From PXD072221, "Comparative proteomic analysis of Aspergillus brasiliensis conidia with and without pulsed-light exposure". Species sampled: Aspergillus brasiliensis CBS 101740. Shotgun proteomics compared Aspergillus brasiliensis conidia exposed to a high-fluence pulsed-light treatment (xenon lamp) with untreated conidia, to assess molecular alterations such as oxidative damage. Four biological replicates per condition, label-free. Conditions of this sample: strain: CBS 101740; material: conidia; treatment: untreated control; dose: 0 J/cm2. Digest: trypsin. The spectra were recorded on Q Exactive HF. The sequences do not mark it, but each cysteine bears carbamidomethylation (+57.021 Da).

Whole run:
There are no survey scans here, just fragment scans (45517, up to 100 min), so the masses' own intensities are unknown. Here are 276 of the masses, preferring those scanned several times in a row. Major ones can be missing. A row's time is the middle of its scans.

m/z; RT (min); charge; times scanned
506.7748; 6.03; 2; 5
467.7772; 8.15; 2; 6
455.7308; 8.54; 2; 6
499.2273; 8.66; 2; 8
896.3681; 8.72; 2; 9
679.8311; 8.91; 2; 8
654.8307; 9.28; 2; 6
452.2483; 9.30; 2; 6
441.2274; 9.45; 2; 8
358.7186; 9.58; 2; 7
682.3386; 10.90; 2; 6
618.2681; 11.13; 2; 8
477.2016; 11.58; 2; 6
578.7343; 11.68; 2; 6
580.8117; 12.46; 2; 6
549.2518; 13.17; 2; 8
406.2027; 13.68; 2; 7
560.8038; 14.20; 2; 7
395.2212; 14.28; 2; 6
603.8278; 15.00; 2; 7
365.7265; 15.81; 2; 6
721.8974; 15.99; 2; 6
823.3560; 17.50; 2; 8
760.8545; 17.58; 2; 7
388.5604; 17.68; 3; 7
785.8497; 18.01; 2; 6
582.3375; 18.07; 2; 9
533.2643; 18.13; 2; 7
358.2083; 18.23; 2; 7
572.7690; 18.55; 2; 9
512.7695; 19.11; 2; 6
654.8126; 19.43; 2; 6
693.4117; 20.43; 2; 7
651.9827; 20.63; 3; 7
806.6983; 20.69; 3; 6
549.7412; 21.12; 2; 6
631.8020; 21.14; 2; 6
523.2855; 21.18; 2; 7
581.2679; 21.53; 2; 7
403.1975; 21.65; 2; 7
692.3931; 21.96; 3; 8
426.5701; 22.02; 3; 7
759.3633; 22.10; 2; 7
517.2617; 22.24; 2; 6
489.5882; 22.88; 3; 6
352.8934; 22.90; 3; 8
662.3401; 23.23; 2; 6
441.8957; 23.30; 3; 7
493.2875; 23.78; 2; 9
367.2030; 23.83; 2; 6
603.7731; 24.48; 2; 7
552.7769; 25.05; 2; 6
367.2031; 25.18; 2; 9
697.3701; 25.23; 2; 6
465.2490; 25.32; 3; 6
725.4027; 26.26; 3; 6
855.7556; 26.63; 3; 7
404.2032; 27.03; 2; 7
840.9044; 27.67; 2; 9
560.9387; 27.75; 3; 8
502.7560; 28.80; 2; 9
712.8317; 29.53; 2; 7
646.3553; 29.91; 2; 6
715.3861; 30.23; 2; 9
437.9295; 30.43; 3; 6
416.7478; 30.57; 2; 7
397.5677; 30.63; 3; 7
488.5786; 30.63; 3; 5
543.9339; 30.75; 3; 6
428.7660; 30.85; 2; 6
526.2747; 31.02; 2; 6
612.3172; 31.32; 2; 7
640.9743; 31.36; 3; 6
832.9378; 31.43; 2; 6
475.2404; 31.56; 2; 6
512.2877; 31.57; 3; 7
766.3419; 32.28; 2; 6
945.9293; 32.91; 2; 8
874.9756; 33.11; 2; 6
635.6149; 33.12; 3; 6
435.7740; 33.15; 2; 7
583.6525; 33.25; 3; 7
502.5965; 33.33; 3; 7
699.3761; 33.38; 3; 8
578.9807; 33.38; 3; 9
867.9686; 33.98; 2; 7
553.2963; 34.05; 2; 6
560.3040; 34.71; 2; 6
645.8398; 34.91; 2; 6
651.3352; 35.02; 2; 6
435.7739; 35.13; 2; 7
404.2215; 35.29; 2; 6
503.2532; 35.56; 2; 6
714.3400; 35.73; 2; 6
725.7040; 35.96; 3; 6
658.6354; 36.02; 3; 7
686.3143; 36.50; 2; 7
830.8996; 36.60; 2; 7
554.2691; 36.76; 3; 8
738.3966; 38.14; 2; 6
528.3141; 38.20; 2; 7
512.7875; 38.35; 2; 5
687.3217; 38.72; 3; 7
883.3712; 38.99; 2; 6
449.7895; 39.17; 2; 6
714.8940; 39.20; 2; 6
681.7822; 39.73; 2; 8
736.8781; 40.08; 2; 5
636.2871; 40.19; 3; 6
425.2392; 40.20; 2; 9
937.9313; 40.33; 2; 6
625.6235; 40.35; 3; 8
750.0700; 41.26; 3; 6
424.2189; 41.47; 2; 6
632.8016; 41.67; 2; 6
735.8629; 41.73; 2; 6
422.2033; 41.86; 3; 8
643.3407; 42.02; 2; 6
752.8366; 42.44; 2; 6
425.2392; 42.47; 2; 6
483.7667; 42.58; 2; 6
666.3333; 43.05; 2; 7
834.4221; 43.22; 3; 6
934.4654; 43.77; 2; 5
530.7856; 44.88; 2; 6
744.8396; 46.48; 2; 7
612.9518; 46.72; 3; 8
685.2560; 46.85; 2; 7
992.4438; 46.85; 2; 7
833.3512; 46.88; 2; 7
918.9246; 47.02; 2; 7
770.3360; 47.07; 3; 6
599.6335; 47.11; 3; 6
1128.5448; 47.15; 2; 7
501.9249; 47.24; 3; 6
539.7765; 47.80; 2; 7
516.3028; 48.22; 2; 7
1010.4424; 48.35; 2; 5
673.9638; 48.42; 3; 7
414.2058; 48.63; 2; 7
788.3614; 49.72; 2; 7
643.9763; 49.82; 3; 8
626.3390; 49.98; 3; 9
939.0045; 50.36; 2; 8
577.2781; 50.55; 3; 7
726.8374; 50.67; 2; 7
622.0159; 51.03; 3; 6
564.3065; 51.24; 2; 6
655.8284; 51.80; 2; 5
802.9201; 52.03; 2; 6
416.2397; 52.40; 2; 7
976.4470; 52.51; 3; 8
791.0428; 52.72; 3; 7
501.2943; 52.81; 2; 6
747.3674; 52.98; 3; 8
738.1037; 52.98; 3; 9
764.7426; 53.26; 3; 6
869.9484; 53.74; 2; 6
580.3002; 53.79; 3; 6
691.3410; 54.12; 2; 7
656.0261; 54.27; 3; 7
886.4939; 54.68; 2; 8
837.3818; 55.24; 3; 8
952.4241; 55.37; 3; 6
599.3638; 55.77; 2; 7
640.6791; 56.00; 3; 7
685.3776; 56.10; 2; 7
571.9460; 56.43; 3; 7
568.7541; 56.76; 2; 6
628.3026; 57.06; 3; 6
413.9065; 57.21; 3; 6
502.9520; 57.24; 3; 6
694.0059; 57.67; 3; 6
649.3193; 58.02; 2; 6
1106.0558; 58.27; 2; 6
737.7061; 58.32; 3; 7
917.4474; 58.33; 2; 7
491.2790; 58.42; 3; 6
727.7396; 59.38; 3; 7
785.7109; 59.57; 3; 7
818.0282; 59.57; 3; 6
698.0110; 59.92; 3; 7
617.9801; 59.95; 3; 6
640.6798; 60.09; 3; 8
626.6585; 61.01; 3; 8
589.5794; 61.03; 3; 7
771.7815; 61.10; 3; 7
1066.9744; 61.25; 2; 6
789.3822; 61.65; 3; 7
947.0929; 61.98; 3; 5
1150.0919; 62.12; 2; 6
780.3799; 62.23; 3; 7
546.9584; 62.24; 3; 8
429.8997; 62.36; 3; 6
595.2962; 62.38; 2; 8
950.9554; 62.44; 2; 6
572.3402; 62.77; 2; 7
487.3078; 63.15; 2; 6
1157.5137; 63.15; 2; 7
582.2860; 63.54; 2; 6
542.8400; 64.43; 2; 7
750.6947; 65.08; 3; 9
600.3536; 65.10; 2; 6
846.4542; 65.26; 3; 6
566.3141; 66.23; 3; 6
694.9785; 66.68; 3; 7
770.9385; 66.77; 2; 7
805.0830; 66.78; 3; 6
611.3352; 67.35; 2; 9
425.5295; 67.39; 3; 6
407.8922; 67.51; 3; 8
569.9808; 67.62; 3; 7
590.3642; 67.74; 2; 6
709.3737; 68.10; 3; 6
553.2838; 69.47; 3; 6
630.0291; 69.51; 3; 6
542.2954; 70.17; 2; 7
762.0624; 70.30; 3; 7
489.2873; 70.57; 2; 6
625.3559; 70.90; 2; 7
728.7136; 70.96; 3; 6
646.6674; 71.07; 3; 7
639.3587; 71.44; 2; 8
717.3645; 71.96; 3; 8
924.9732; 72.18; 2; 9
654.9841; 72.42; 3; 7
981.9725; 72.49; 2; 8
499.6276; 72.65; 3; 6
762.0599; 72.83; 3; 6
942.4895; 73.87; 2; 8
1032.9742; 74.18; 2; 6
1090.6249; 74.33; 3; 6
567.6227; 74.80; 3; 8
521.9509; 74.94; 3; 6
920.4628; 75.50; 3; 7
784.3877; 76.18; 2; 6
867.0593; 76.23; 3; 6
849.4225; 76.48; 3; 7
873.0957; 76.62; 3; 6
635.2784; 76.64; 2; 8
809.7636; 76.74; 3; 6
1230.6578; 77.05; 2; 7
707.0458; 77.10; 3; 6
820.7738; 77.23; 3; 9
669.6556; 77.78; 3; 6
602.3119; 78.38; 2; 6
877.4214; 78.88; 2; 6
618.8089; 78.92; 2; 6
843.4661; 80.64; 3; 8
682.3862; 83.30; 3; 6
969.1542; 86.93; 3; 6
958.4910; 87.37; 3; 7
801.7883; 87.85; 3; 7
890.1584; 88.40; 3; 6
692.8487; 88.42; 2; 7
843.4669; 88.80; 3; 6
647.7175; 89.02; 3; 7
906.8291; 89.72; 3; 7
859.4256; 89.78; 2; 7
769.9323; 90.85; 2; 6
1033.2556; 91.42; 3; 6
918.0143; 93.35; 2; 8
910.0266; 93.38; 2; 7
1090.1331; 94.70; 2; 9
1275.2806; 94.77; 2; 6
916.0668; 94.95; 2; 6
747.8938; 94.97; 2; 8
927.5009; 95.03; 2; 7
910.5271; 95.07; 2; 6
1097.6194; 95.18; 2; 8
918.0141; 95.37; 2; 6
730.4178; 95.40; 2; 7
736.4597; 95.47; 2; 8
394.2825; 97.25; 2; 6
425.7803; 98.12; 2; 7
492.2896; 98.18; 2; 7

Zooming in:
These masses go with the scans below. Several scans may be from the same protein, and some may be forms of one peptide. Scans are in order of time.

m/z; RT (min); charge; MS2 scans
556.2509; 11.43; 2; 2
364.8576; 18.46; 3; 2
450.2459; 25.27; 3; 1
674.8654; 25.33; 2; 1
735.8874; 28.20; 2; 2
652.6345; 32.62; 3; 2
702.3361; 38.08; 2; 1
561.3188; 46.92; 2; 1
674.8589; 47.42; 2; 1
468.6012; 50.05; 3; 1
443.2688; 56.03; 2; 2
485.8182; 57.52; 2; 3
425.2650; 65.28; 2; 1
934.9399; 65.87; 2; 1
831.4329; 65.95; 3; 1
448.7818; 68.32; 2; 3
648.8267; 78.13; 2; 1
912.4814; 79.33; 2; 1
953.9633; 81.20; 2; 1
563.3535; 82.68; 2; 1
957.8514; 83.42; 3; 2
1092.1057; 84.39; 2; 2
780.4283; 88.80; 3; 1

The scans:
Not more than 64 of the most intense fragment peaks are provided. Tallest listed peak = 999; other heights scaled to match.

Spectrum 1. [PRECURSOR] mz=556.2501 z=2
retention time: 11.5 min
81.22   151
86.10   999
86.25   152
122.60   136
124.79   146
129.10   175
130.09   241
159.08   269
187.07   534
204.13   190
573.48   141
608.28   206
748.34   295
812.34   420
Interpretation: DALGM(+15.99)STSEGK (prob. 0.90)
From: Leukotriene A(4) hydrolase (ASPBRDRAFT_200201, A0A1L9U763)
Labelled peaks: {"y2": 204.13, "y6": 608.28, "y8": 812.34, "b2": 187.07, "y1-H2O": 129.10, "y1-NH3": 130.09, "y8-CH4SO": 748.34, "a2": 159.08, "imm(L/I)": 86.10}

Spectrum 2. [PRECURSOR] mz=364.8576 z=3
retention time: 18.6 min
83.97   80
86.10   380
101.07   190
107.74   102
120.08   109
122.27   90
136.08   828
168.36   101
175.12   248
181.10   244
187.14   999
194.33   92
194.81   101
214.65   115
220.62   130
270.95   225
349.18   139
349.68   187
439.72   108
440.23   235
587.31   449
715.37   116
Interpretation: TLYQFHQR (prob. 0.99)
From: Leukotriene A(4) hydrolase (ASPBRDRAFT_200201, A0A1L9U763)
Labelled peaks: {"y1": 175.12, "y3": 440.23, "y3++": 220.62, "y4": 587.31, "y5": 715.37, "y6++": 439.72, "y5-NH3++": 349.68, "a2": 187.14, "imm(L/I)": 86.10, "imm(Q)": 101.07, "imm(F)": 120.08, "imm(Y)": 136.08}

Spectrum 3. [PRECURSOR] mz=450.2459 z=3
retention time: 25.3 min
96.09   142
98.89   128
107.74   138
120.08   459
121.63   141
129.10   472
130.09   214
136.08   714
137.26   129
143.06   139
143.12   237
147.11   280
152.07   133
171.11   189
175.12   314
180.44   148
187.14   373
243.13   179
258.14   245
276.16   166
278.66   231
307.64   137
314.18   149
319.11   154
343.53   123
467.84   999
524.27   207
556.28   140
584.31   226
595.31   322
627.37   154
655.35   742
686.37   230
Interpretation: VNRDVAVATFEK (prob. 0.99)
From: Leukotriene A(4) hydrolase (ASPBRDRAFT_200201, A0A1L9U763)
Labelled peaks: {"y1": 147.11, "y2": 276.16, "y4": 524.27, "y5": 595.31, "b4++": 243.13, "b5": 584.31, "b6": 655.35, "y1-H2O": 129.10, "y1-NH3": 130.09, "y2-H2O": 258.14, "imm(F)": 120.08}

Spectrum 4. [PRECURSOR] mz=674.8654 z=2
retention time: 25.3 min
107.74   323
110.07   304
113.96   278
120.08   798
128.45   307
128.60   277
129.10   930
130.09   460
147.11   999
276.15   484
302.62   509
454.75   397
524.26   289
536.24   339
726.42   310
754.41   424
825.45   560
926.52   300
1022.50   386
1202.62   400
The same neutral mass as scan 3, in a different charge state and at about the same time. Recurring here: that scan's y1, y2 and y4.
Interpretation: VNRDVAVATFEK (prob. 0.90)
From: Leukotriene A(4) hydrolase (ASPBRDRAFT_200201, A0A1L9U763)
Labelled peaks: {"y1": 147.11, "y2": 276.15, "y4": 524.26, "b7": 754.41, "b8": 825.45, "b9": 926.52, "b11": 1202.62, "y1-H2O": 129.10, "y1-NH3": 130.09, "b9-H2O++": 454.75, "imm(F)": 120.08}

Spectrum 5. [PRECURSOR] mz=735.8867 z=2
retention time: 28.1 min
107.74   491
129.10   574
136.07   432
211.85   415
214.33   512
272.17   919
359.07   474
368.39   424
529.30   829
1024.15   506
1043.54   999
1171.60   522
Interpretation: KASIEQQWIDPR (prob. 0.60)
From: Septin-type G domain-containing protein (ASPBRDRAFT_45605, A0A1L9UCF7), if the peptide is right
Labelled peaks: {"y2": 272.17, "b5": 529.30}

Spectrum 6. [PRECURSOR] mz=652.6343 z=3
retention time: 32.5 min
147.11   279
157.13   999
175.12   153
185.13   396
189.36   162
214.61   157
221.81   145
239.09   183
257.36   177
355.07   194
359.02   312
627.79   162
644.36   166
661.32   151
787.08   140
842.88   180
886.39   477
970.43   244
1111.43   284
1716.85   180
Interpretation: ALSDSVEHFGHDHEFTK (prob. 0.90)
From: Leukotriene A(4) hydrolase (ASPBRDRAFT_200201, A0A1L9U763)
Labelled peaks: {"y1": 147.11, "y5": 661.32, "y8": 970.43, "y10++": 627.79, "y14++": 842.88, "y15++": 886.39, "b2": 185.13, "a2": 157.13}

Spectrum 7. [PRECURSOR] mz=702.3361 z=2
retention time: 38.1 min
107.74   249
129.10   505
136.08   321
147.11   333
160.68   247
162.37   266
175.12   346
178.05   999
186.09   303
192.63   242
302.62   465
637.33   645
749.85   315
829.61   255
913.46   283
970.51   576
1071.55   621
Interpretation: GGAM(+15.99)TGYIYVEAR (prob. 0.99)
From: Transcription elongation factor SPT5 (ASPBRDRAFT_605513, A0A1L9UHM2)
Labelled peaks: {"y1": 175.12, "y5": 637.33, "y7": 913.46, "y8": 970.51, "y9": 1071.55, "b3": 186.09, "imm(Y)": 136.08}

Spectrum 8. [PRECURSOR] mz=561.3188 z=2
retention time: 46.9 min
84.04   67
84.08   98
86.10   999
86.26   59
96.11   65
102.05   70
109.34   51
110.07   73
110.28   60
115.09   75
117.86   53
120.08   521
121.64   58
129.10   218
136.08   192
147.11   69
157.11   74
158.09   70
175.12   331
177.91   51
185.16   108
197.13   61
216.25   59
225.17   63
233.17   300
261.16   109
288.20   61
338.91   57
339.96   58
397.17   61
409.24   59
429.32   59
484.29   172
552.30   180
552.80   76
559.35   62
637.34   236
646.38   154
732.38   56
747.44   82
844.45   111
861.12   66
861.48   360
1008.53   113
Interpretation: IFNTSGTLLR (prob. 0.99)
From: PUL domain-containing protein (ASPBRDRAFT_134434, A0A1L9U8E3)
Labelled peaks: {"y1": 175.12, "y2": 288.20, "y5": 559.35, "y6": 646.38, "y7": 747.44, "y8": 861.48, "b2": 261.16, "y1-H2O": 157.11, "y1-NH3": 158.09, "y8-NH3": 844.45, "a2": 233.17, "prec-NH3++": 552.80, "imm(L/I)": 86.10, "imm(F)": 120.08}

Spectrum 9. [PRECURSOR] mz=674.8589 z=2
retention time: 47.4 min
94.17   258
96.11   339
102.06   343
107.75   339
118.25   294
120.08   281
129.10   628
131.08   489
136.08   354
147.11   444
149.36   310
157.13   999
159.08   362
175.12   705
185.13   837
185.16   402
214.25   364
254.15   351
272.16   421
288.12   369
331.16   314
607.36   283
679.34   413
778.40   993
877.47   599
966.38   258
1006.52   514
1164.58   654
Interpretation: LASAEVVQQFEK (prob. 0.99)
From: PUL domain-containing protein (ASPBRDRAFT_134434, A0A1L9U8E3)
Labelled peaks: {"y1": 147.11, "y5": 679.34, "y6": 778.40, "y7": 877.47, "y8": 1006.52, "y10": 1164.58, "b2": 185.13, "b3": 272.16, "y1-H2O": 129.10, "b3-H2O": 254.15, "a2": 157.13, "AS-CO internal": 131.08, "AS internal": 159.08, "SAE internal": 288.12, "imm(E)": 102.06, "imm(F)": 120.08}

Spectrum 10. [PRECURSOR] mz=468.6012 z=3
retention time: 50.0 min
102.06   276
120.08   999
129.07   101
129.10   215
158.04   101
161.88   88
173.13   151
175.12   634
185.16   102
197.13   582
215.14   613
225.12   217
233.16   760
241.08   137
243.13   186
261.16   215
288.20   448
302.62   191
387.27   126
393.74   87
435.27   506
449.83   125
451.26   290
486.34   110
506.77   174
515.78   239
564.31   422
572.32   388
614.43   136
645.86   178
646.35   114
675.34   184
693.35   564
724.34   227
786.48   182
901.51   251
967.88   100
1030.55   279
Interpretation: IFLEDGDKVVLR (prob. 0.99)
From: Fumarylacetoacetase (ASPBRDRAFT_25267, A0A1L9V109)
Labelled peaks: {"y1": 175.12, "y2": 288.20, "y3": 387.27, "y4": 486.34, "y5": 614.43, "y7": 786.48, "y7++": 393.74, "y8": 901.51, "y8++": 451.26, "y9": 1030.55, "y9++": 515.78, "y10++": 572.32, "y11++": 645.86, "b2": 261.16, "b6": 675.34, "y9-H2O++": 506.77, "a2": 233.16, "LE-CO internal": 215.14, "LE-H2O internal": 225.12, "LE internal": 243.13, "imm(E)": 102.06, "imm(F)": 120.08}

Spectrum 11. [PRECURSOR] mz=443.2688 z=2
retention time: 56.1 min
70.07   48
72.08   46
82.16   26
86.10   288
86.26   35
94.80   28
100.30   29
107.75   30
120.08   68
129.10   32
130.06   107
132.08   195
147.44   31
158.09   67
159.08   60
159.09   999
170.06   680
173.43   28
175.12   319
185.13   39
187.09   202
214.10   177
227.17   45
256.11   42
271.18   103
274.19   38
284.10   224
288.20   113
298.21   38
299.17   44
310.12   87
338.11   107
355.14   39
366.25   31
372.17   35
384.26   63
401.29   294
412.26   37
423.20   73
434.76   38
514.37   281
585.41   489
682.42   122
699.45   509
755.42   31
Interpretation: no peptide assigned

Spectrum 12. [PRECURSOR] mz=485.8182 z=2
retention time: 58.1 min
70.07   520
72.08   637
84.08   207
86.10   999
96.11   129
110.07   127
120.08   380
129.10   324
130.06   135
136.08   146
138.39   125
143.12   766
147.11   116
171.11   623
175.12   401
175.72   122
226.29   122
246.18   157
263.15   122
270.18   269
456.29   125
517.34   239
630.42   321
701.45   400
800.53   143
Interpretation: GLVALGTLVK (prob. 0.99)
From: PUL domain-containing protein (ASPBRDRAFT_134434, A0A1L9U8E3)
Labelled peaks: {"y1": 147.11, "y2": 246.18, "y5": 517.34, "y6": 630.42, "y7": 701.45, "y8": 800.53, "b2": 171.11, "b3": 270.18, "y1-H2O": 129.10, "a2": 143.12, "imm(V)": 72.08, "imm(K-NH3)": 84.08, "imm(L/I)": 86.10}

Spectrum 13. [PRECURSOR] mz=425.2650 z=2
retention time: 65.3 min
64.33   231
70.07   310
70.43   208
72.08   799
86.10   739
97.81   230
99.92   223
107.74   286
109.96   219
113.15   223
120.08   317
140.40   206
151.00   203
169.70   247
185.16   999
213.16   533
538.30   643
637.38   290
Interpretation: VLVPFFK (prob. 0.80)
From: Cytochrome P450 monooxygenase (ASPBRDRAFT_34951, A0A1L9U4A4), if the peptide is right
Labelled peaks: {"y4": 538.30, "y5": 637.38, "b2": 213.16, "a2": 185.16, "imm(P)": 70.07, "imm(V)": 72.08, "imm(L/I)": 86.10, "imm(F)": 120.08}

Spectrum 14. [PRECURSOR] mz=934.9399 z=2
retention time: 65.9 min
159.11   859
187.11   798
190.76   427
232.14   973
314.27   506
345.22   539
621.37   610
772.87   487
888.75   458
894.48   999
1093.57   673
Interpretation: SVSADNSDAQSWYLLGR (prob. 0.90)
From: Uncharacterized protein (ASPBRDRAFT_51995, A0A1L9UXH1)
Labelled peaks: {"y2": 232.14, "y3": 345.22, "y5": 621.37, "y7": 894.48, "y9": 1093.57, "b2": 187.11, "a2": 159.11}

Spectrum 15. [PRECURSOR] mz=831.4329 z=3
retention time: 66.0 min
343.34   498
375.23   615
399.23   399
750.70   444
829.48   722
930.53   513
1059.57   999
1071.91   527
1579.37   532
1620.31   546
Interpretation: GKYQGDLAQIEEVETNGLAVTVR isolated at M+2 (prob. 0.55)
From: Transcription elongation factor SPT5 (ASPBRDRAFT_605513, A0A1L9UHM2), if the peptide is right
Labelled peaks: {"y3": 375.23, "y8": 829.48, "y9": 930.53, "y10": 1059.57}

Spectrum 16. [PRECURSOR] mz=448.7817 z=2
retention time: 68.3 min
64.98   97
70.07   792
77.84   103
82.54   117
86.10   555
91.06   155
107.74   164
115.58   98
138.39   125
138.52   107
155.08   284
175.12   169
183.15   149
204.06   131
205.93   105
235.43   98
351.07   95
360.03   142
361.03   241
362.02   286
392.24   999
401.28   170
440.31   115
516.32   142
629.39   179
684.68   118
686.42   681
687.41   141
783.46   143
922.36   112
Interpretation: LPGLDLLR (prob. 0.99)
From: PUL domain-containing protein (ASPBRDRAFT_134434, A0A1L9U8E3)
Labelled peaks: {"y1": 175.12, "y3": 401.28, "y4": 516.32, "y5": 629.39, "y6": 686.42, "y7": 783.46, "y7++": 392.24, "a2": 183.15, "PG internal": 155.08, "imm(P)": 70.07, "imm(L/I)": 86.10}

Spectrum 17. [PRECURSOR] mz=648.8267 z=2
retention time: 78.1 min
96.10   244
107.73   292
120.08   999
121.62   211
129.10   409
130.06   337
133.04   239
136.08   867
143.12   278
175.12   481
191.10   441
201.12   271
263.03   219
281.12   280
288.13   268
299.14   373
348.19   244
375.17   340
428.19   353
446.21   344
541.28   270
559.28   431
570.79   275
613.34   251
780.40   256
Interpretation: no confident match

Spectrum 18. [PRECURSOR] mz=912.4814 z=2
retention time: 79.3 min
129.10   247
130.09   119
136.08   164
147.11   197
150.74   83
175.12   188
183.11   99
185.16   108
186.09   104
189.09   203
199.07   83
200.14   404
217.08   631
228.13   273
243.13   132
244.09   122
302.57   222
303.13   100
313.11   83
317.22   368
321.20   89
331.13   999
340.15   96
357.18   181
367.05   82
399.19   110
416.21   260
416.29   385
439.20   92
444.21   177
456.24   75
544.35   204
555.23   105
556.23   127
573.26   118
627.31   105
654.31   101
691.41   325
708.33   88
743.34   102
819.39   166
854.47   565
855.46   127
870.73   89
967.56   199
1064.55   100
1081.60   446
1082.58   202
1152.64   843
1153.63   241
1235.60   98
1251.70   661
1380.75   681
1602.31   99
Interpretation: SENIEVANLYFQVGLK (prob. 0.99)
From: Leukotriene A(4) hydrolase (ASPBRDRAFT_200201, A0A1L9U763)
Labelled peaks: {"y1": 147.11, "y3": 317.22, "y4": 416.29, "y5": 544.35, "y6": 691.41, "y7": 854.47, "y8": 967.56, "y9": 1081.60, "y10": 1152.64, "y11": 1251.70, "y12": 1380.75, "b2": 217.08, "b3": 331.13, "b4": 444.21, "y1-H2O": 129.10, "y1-NH3": 130.09, "b2-H2O": 199.07, "b3-H2O": 313.11, "b5-H2O": 555.23, "b5-NH3": 556.23, "b6-H2O": 654.31, "a2": 189.09, "a3": 303.13, "a4": 416.21, "AN internal": 186.09, "NI-CO internal": 200.14, "NI internal": 228.13, "IE internal": 243.13, "EN internal": 244.09, "ENI internal": 357.18, "YFQ internal": 439.20, "NIEV internal": 456.24, "imm(Y)": 136.08}

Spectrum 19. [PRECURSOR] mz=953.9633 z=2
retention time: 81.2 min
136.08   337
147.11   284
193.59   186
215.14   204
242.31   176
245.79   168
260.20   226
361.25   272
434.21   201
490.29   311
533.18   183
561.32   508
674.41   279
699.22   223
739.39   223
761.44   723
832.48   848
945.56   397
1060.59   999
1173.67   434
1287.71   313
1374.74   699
Interpretation: GSDDGTSNLDLASLAETLK (prob. 0.99)
From: Transcription elongation factor SPT5 (ASPBRDRAFT_605513, A0A1L9UHM2)
Labelled peaks: {"y1": 147.11, "y2": 260.20, "y3": 361.25, "y4": 490.29, "y5": 561.32, "y6": 674.41, "y7": 761.44, "y8": 832.48, "y9": 945.56, "y10": 1060.59, "y11": 1173.67, "y12": 1287.71, "y13": 1374.74, "b6": 533.18, "TL internal": 215.14}

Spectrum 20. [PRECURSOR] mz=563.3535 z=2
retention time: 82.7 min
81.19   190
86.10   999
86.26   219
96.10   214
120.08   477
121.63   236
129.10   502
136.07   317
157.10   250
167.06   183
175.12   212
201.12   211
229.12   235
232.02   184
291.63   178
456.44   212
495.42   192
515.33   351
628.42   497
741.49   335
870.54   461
Interpretation: GVVELLNLIR (prob. 0.99)
From: Exocyst complex component SEC5 (ASPBRDRAFT_121788, A0A1L9UPR7)
Labelled peaks: {"y1": 175.12, "y4": 515.33, "y5": 628.42, "y6": 741.49, "y7": 870.54, "b2": 157.10, "a2": 129.10, "VE-CO internal": 201.12, "VE internal": 229.12, "imm(L/I)": 86.10}

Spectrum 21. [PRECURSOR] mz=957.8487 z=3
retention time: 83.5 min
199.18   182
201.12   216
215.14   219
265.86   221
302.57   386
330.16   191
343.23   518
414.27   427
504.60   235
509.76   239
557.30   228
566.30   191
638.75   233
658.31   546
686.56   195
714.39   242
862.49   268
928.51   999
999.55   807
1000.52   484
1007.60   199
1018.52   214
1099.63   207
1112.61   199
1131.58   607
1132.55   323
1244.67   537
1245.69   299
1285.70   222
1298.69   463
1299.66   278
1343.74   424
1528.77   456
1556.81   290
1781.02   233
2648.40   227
Interpretation: TSSTRGDIVTLLVTEGELAGQTIDAPVK (prob. 0.90)
From: Transcription elongation factor SPT5 (ASPBRDRAFT_605513, A0A1L9UHM2)
Labelled peaks: {"y3": 343.23, "y4": 414.27, "y9": 928.51, "y10": 999.55, "y11": 1112.61, "y13": 1298.69, "y15": 1528.77, "b10": 1018.52, "b10++": 509.76, "b11": 1131.58, "b11++": 566.30, "b12": 1244.67, "b13": 1343.74, "b10-H2O": 1000.52, "b11-H2O++": 557.30, "b14-NH3++": 714.39, "b15-NH3": 1556.81, "VT internal": 201.12, "TL internal": 215.14, "VTE internal": 330.16}

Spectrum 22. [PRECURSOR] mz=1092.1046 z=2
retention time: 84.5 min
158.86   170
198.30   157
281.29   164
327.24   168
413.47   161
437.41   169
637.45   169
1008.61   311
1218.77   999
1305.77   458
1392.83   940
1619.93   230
Interpretation: STIDFNISSPLPVIASGLPVR (prob. 0.90)
From: Leukotriene A(4) hydrolase (ASPBRDRAFT_200201, A0A1L9U763)
Labelled peaks: {"y10": 1008.61, "y13": 1305.77, "y16": 1619.93}

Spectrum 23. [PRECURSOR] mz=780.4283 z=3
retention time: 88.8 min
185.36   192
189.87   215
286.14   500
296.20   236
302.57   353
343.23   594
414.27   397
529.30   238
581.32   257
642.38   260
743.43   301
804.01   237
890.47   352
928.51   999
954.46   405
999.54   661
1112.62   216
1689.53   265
Relative to scan 21, the neutral mass is about 532.26 Da lighter. Recurring here: that scan's y3, y4, y9 and y10.
Interpretation: GDIVTLLVTEGELAGQTIDAPVK (prob. 0.90)
From: Transcription elongation factor SPT5 (ASPBRDRAFT_605513, A0A1L9UHM2)
Labelled peaks: {"y3": 343.23, "y4": 414.27, "y5": 529.30, "y6": 642.38, "y7": 743.43, "y9": 928.51, "y10": 999.54, "b3": 286.14, "b6-H2O": 581.32}

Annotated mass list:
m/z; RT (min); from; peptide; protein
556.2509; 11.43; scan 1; DALGM(+15.99)STSEGK; Leukotriene A(4) hydrolase (A0A1L9U763)
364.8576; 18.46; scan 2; TLYQFHQR; Leukotriene A(4) hydrolase (A0A1L9U763)
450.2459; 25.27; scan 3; VNRDVAVATFEK; Leukotriene A(4) hydrolase (A0A1L9U763)
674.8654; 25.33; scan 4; VNRDVAVATFEK; Leukotriene A(4) hydrolase (A0A1L9U763)
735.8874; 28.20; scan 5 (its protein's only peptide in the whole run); KASIEQQWIDPR (uncertain); Septin-type G domain-containing protein (A0A1L9UCF7), if the peptide is right (rests on one peptide)
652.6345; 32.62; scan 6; ALSDSVEHFGHDHEFTK; Leukotriene A(4) hydrolase (A0A1L9U763)
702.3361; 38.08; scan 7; GGAM(+15.99)TGYIYVEAR; Transcription elongation factor SPT5 (A0A1L9UHM2)
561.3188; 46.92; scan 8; IFNTSGTLLR; PUL domain-containing protein (A0A1L9U8E3)
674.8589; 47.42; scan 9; LASAEVVQQFEK; PUL domain-containing protein (A0A1L9U8E3)
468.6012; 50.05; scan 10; IFLEDGDKVVLR; Fumarylacetoacetase (A0A1L9V109)
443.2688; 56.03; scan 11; unknown; -
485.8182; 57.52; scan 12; GLVALGTLVK; PUL domain-containing protein (A0A1L9U8E3)
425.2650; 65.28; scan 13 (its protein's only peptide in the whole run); VLVPFFK (uncertain); Cytochrome P450 monooxygenase (A0A1L9U4A4), if the peptide is right (rests on one peptide)
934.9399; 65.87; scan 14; SVSADNSDAQSWYLLGR; Uncharacterized protein (A0A1L9UXH1)
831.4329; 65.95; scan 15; GKYQGDLAQIEEVETNGLAVTVR isolated at M+2 (uncertain); Transcription elongation factor SPT5 (A0A1L9UHM2), if the peptide is right
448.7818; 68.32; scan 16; LPGLDLLR; PUL domain-containing protein (A0A1L9U8E3)
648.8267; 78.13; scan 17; unknown; -
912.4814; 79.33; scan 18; SENIEVANLYFQVGLK; Leukotriene A(4) hydrolase (A0A1L9U763)
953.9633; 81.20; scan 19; GSDDGTSNLDLASLAETLK; Transcription elongation factor SPT5 (A0A1L9UHM2)
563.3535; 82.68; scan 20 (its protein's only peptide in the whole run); GVVELLNLIR; Exocyst complex component SEC5 (A0A1L9UPR7) (rests on one peptide)
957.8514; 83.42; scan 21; TSSTRGDIVTLLVTEGELAGQTIDAPVK; Transcription elongation factor SPT5 (A0A1L9UHM2)
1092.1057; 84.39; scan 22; STIDFNISSPLPVIASGLPVR; Leukotriene A(4) hydrolase (A0A1L9U763)
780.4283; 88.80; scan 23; GDIVTLLVTEGELAGQTIDAPVK; Transcription elongation factor SPT5 (A0A1L9UHM2)

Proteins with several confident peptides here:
- Scans 1, 2, 3, 4, 6, 18 and 22: 6 peptides of Leukotriene A(4) hydrolase (ASPBRDRAFT_200201, A0A1L9U763). These scans cover residues 205-244, 399-415, 579-594 and 627-638 of its 661 residues.
- Scans 7, 19, 21 and 23: 4 peptides of Transcription elongation factor SPT5 (ASPBRDRAFT_605513, A0A1L9UHM2). These scans cover residues 114-126, 302-320 and 348-375 of its 452 residues. Scan 15 may belong here too.
- Scans 8, 9, 12 and 16: 4 peptides of PUL domain-containing protein (ASPBRDRAFT_134434, A0A1L9U8E3). These scans cover residues 176-185, 309-320, 584-591 and 728-737 of its 782 residues.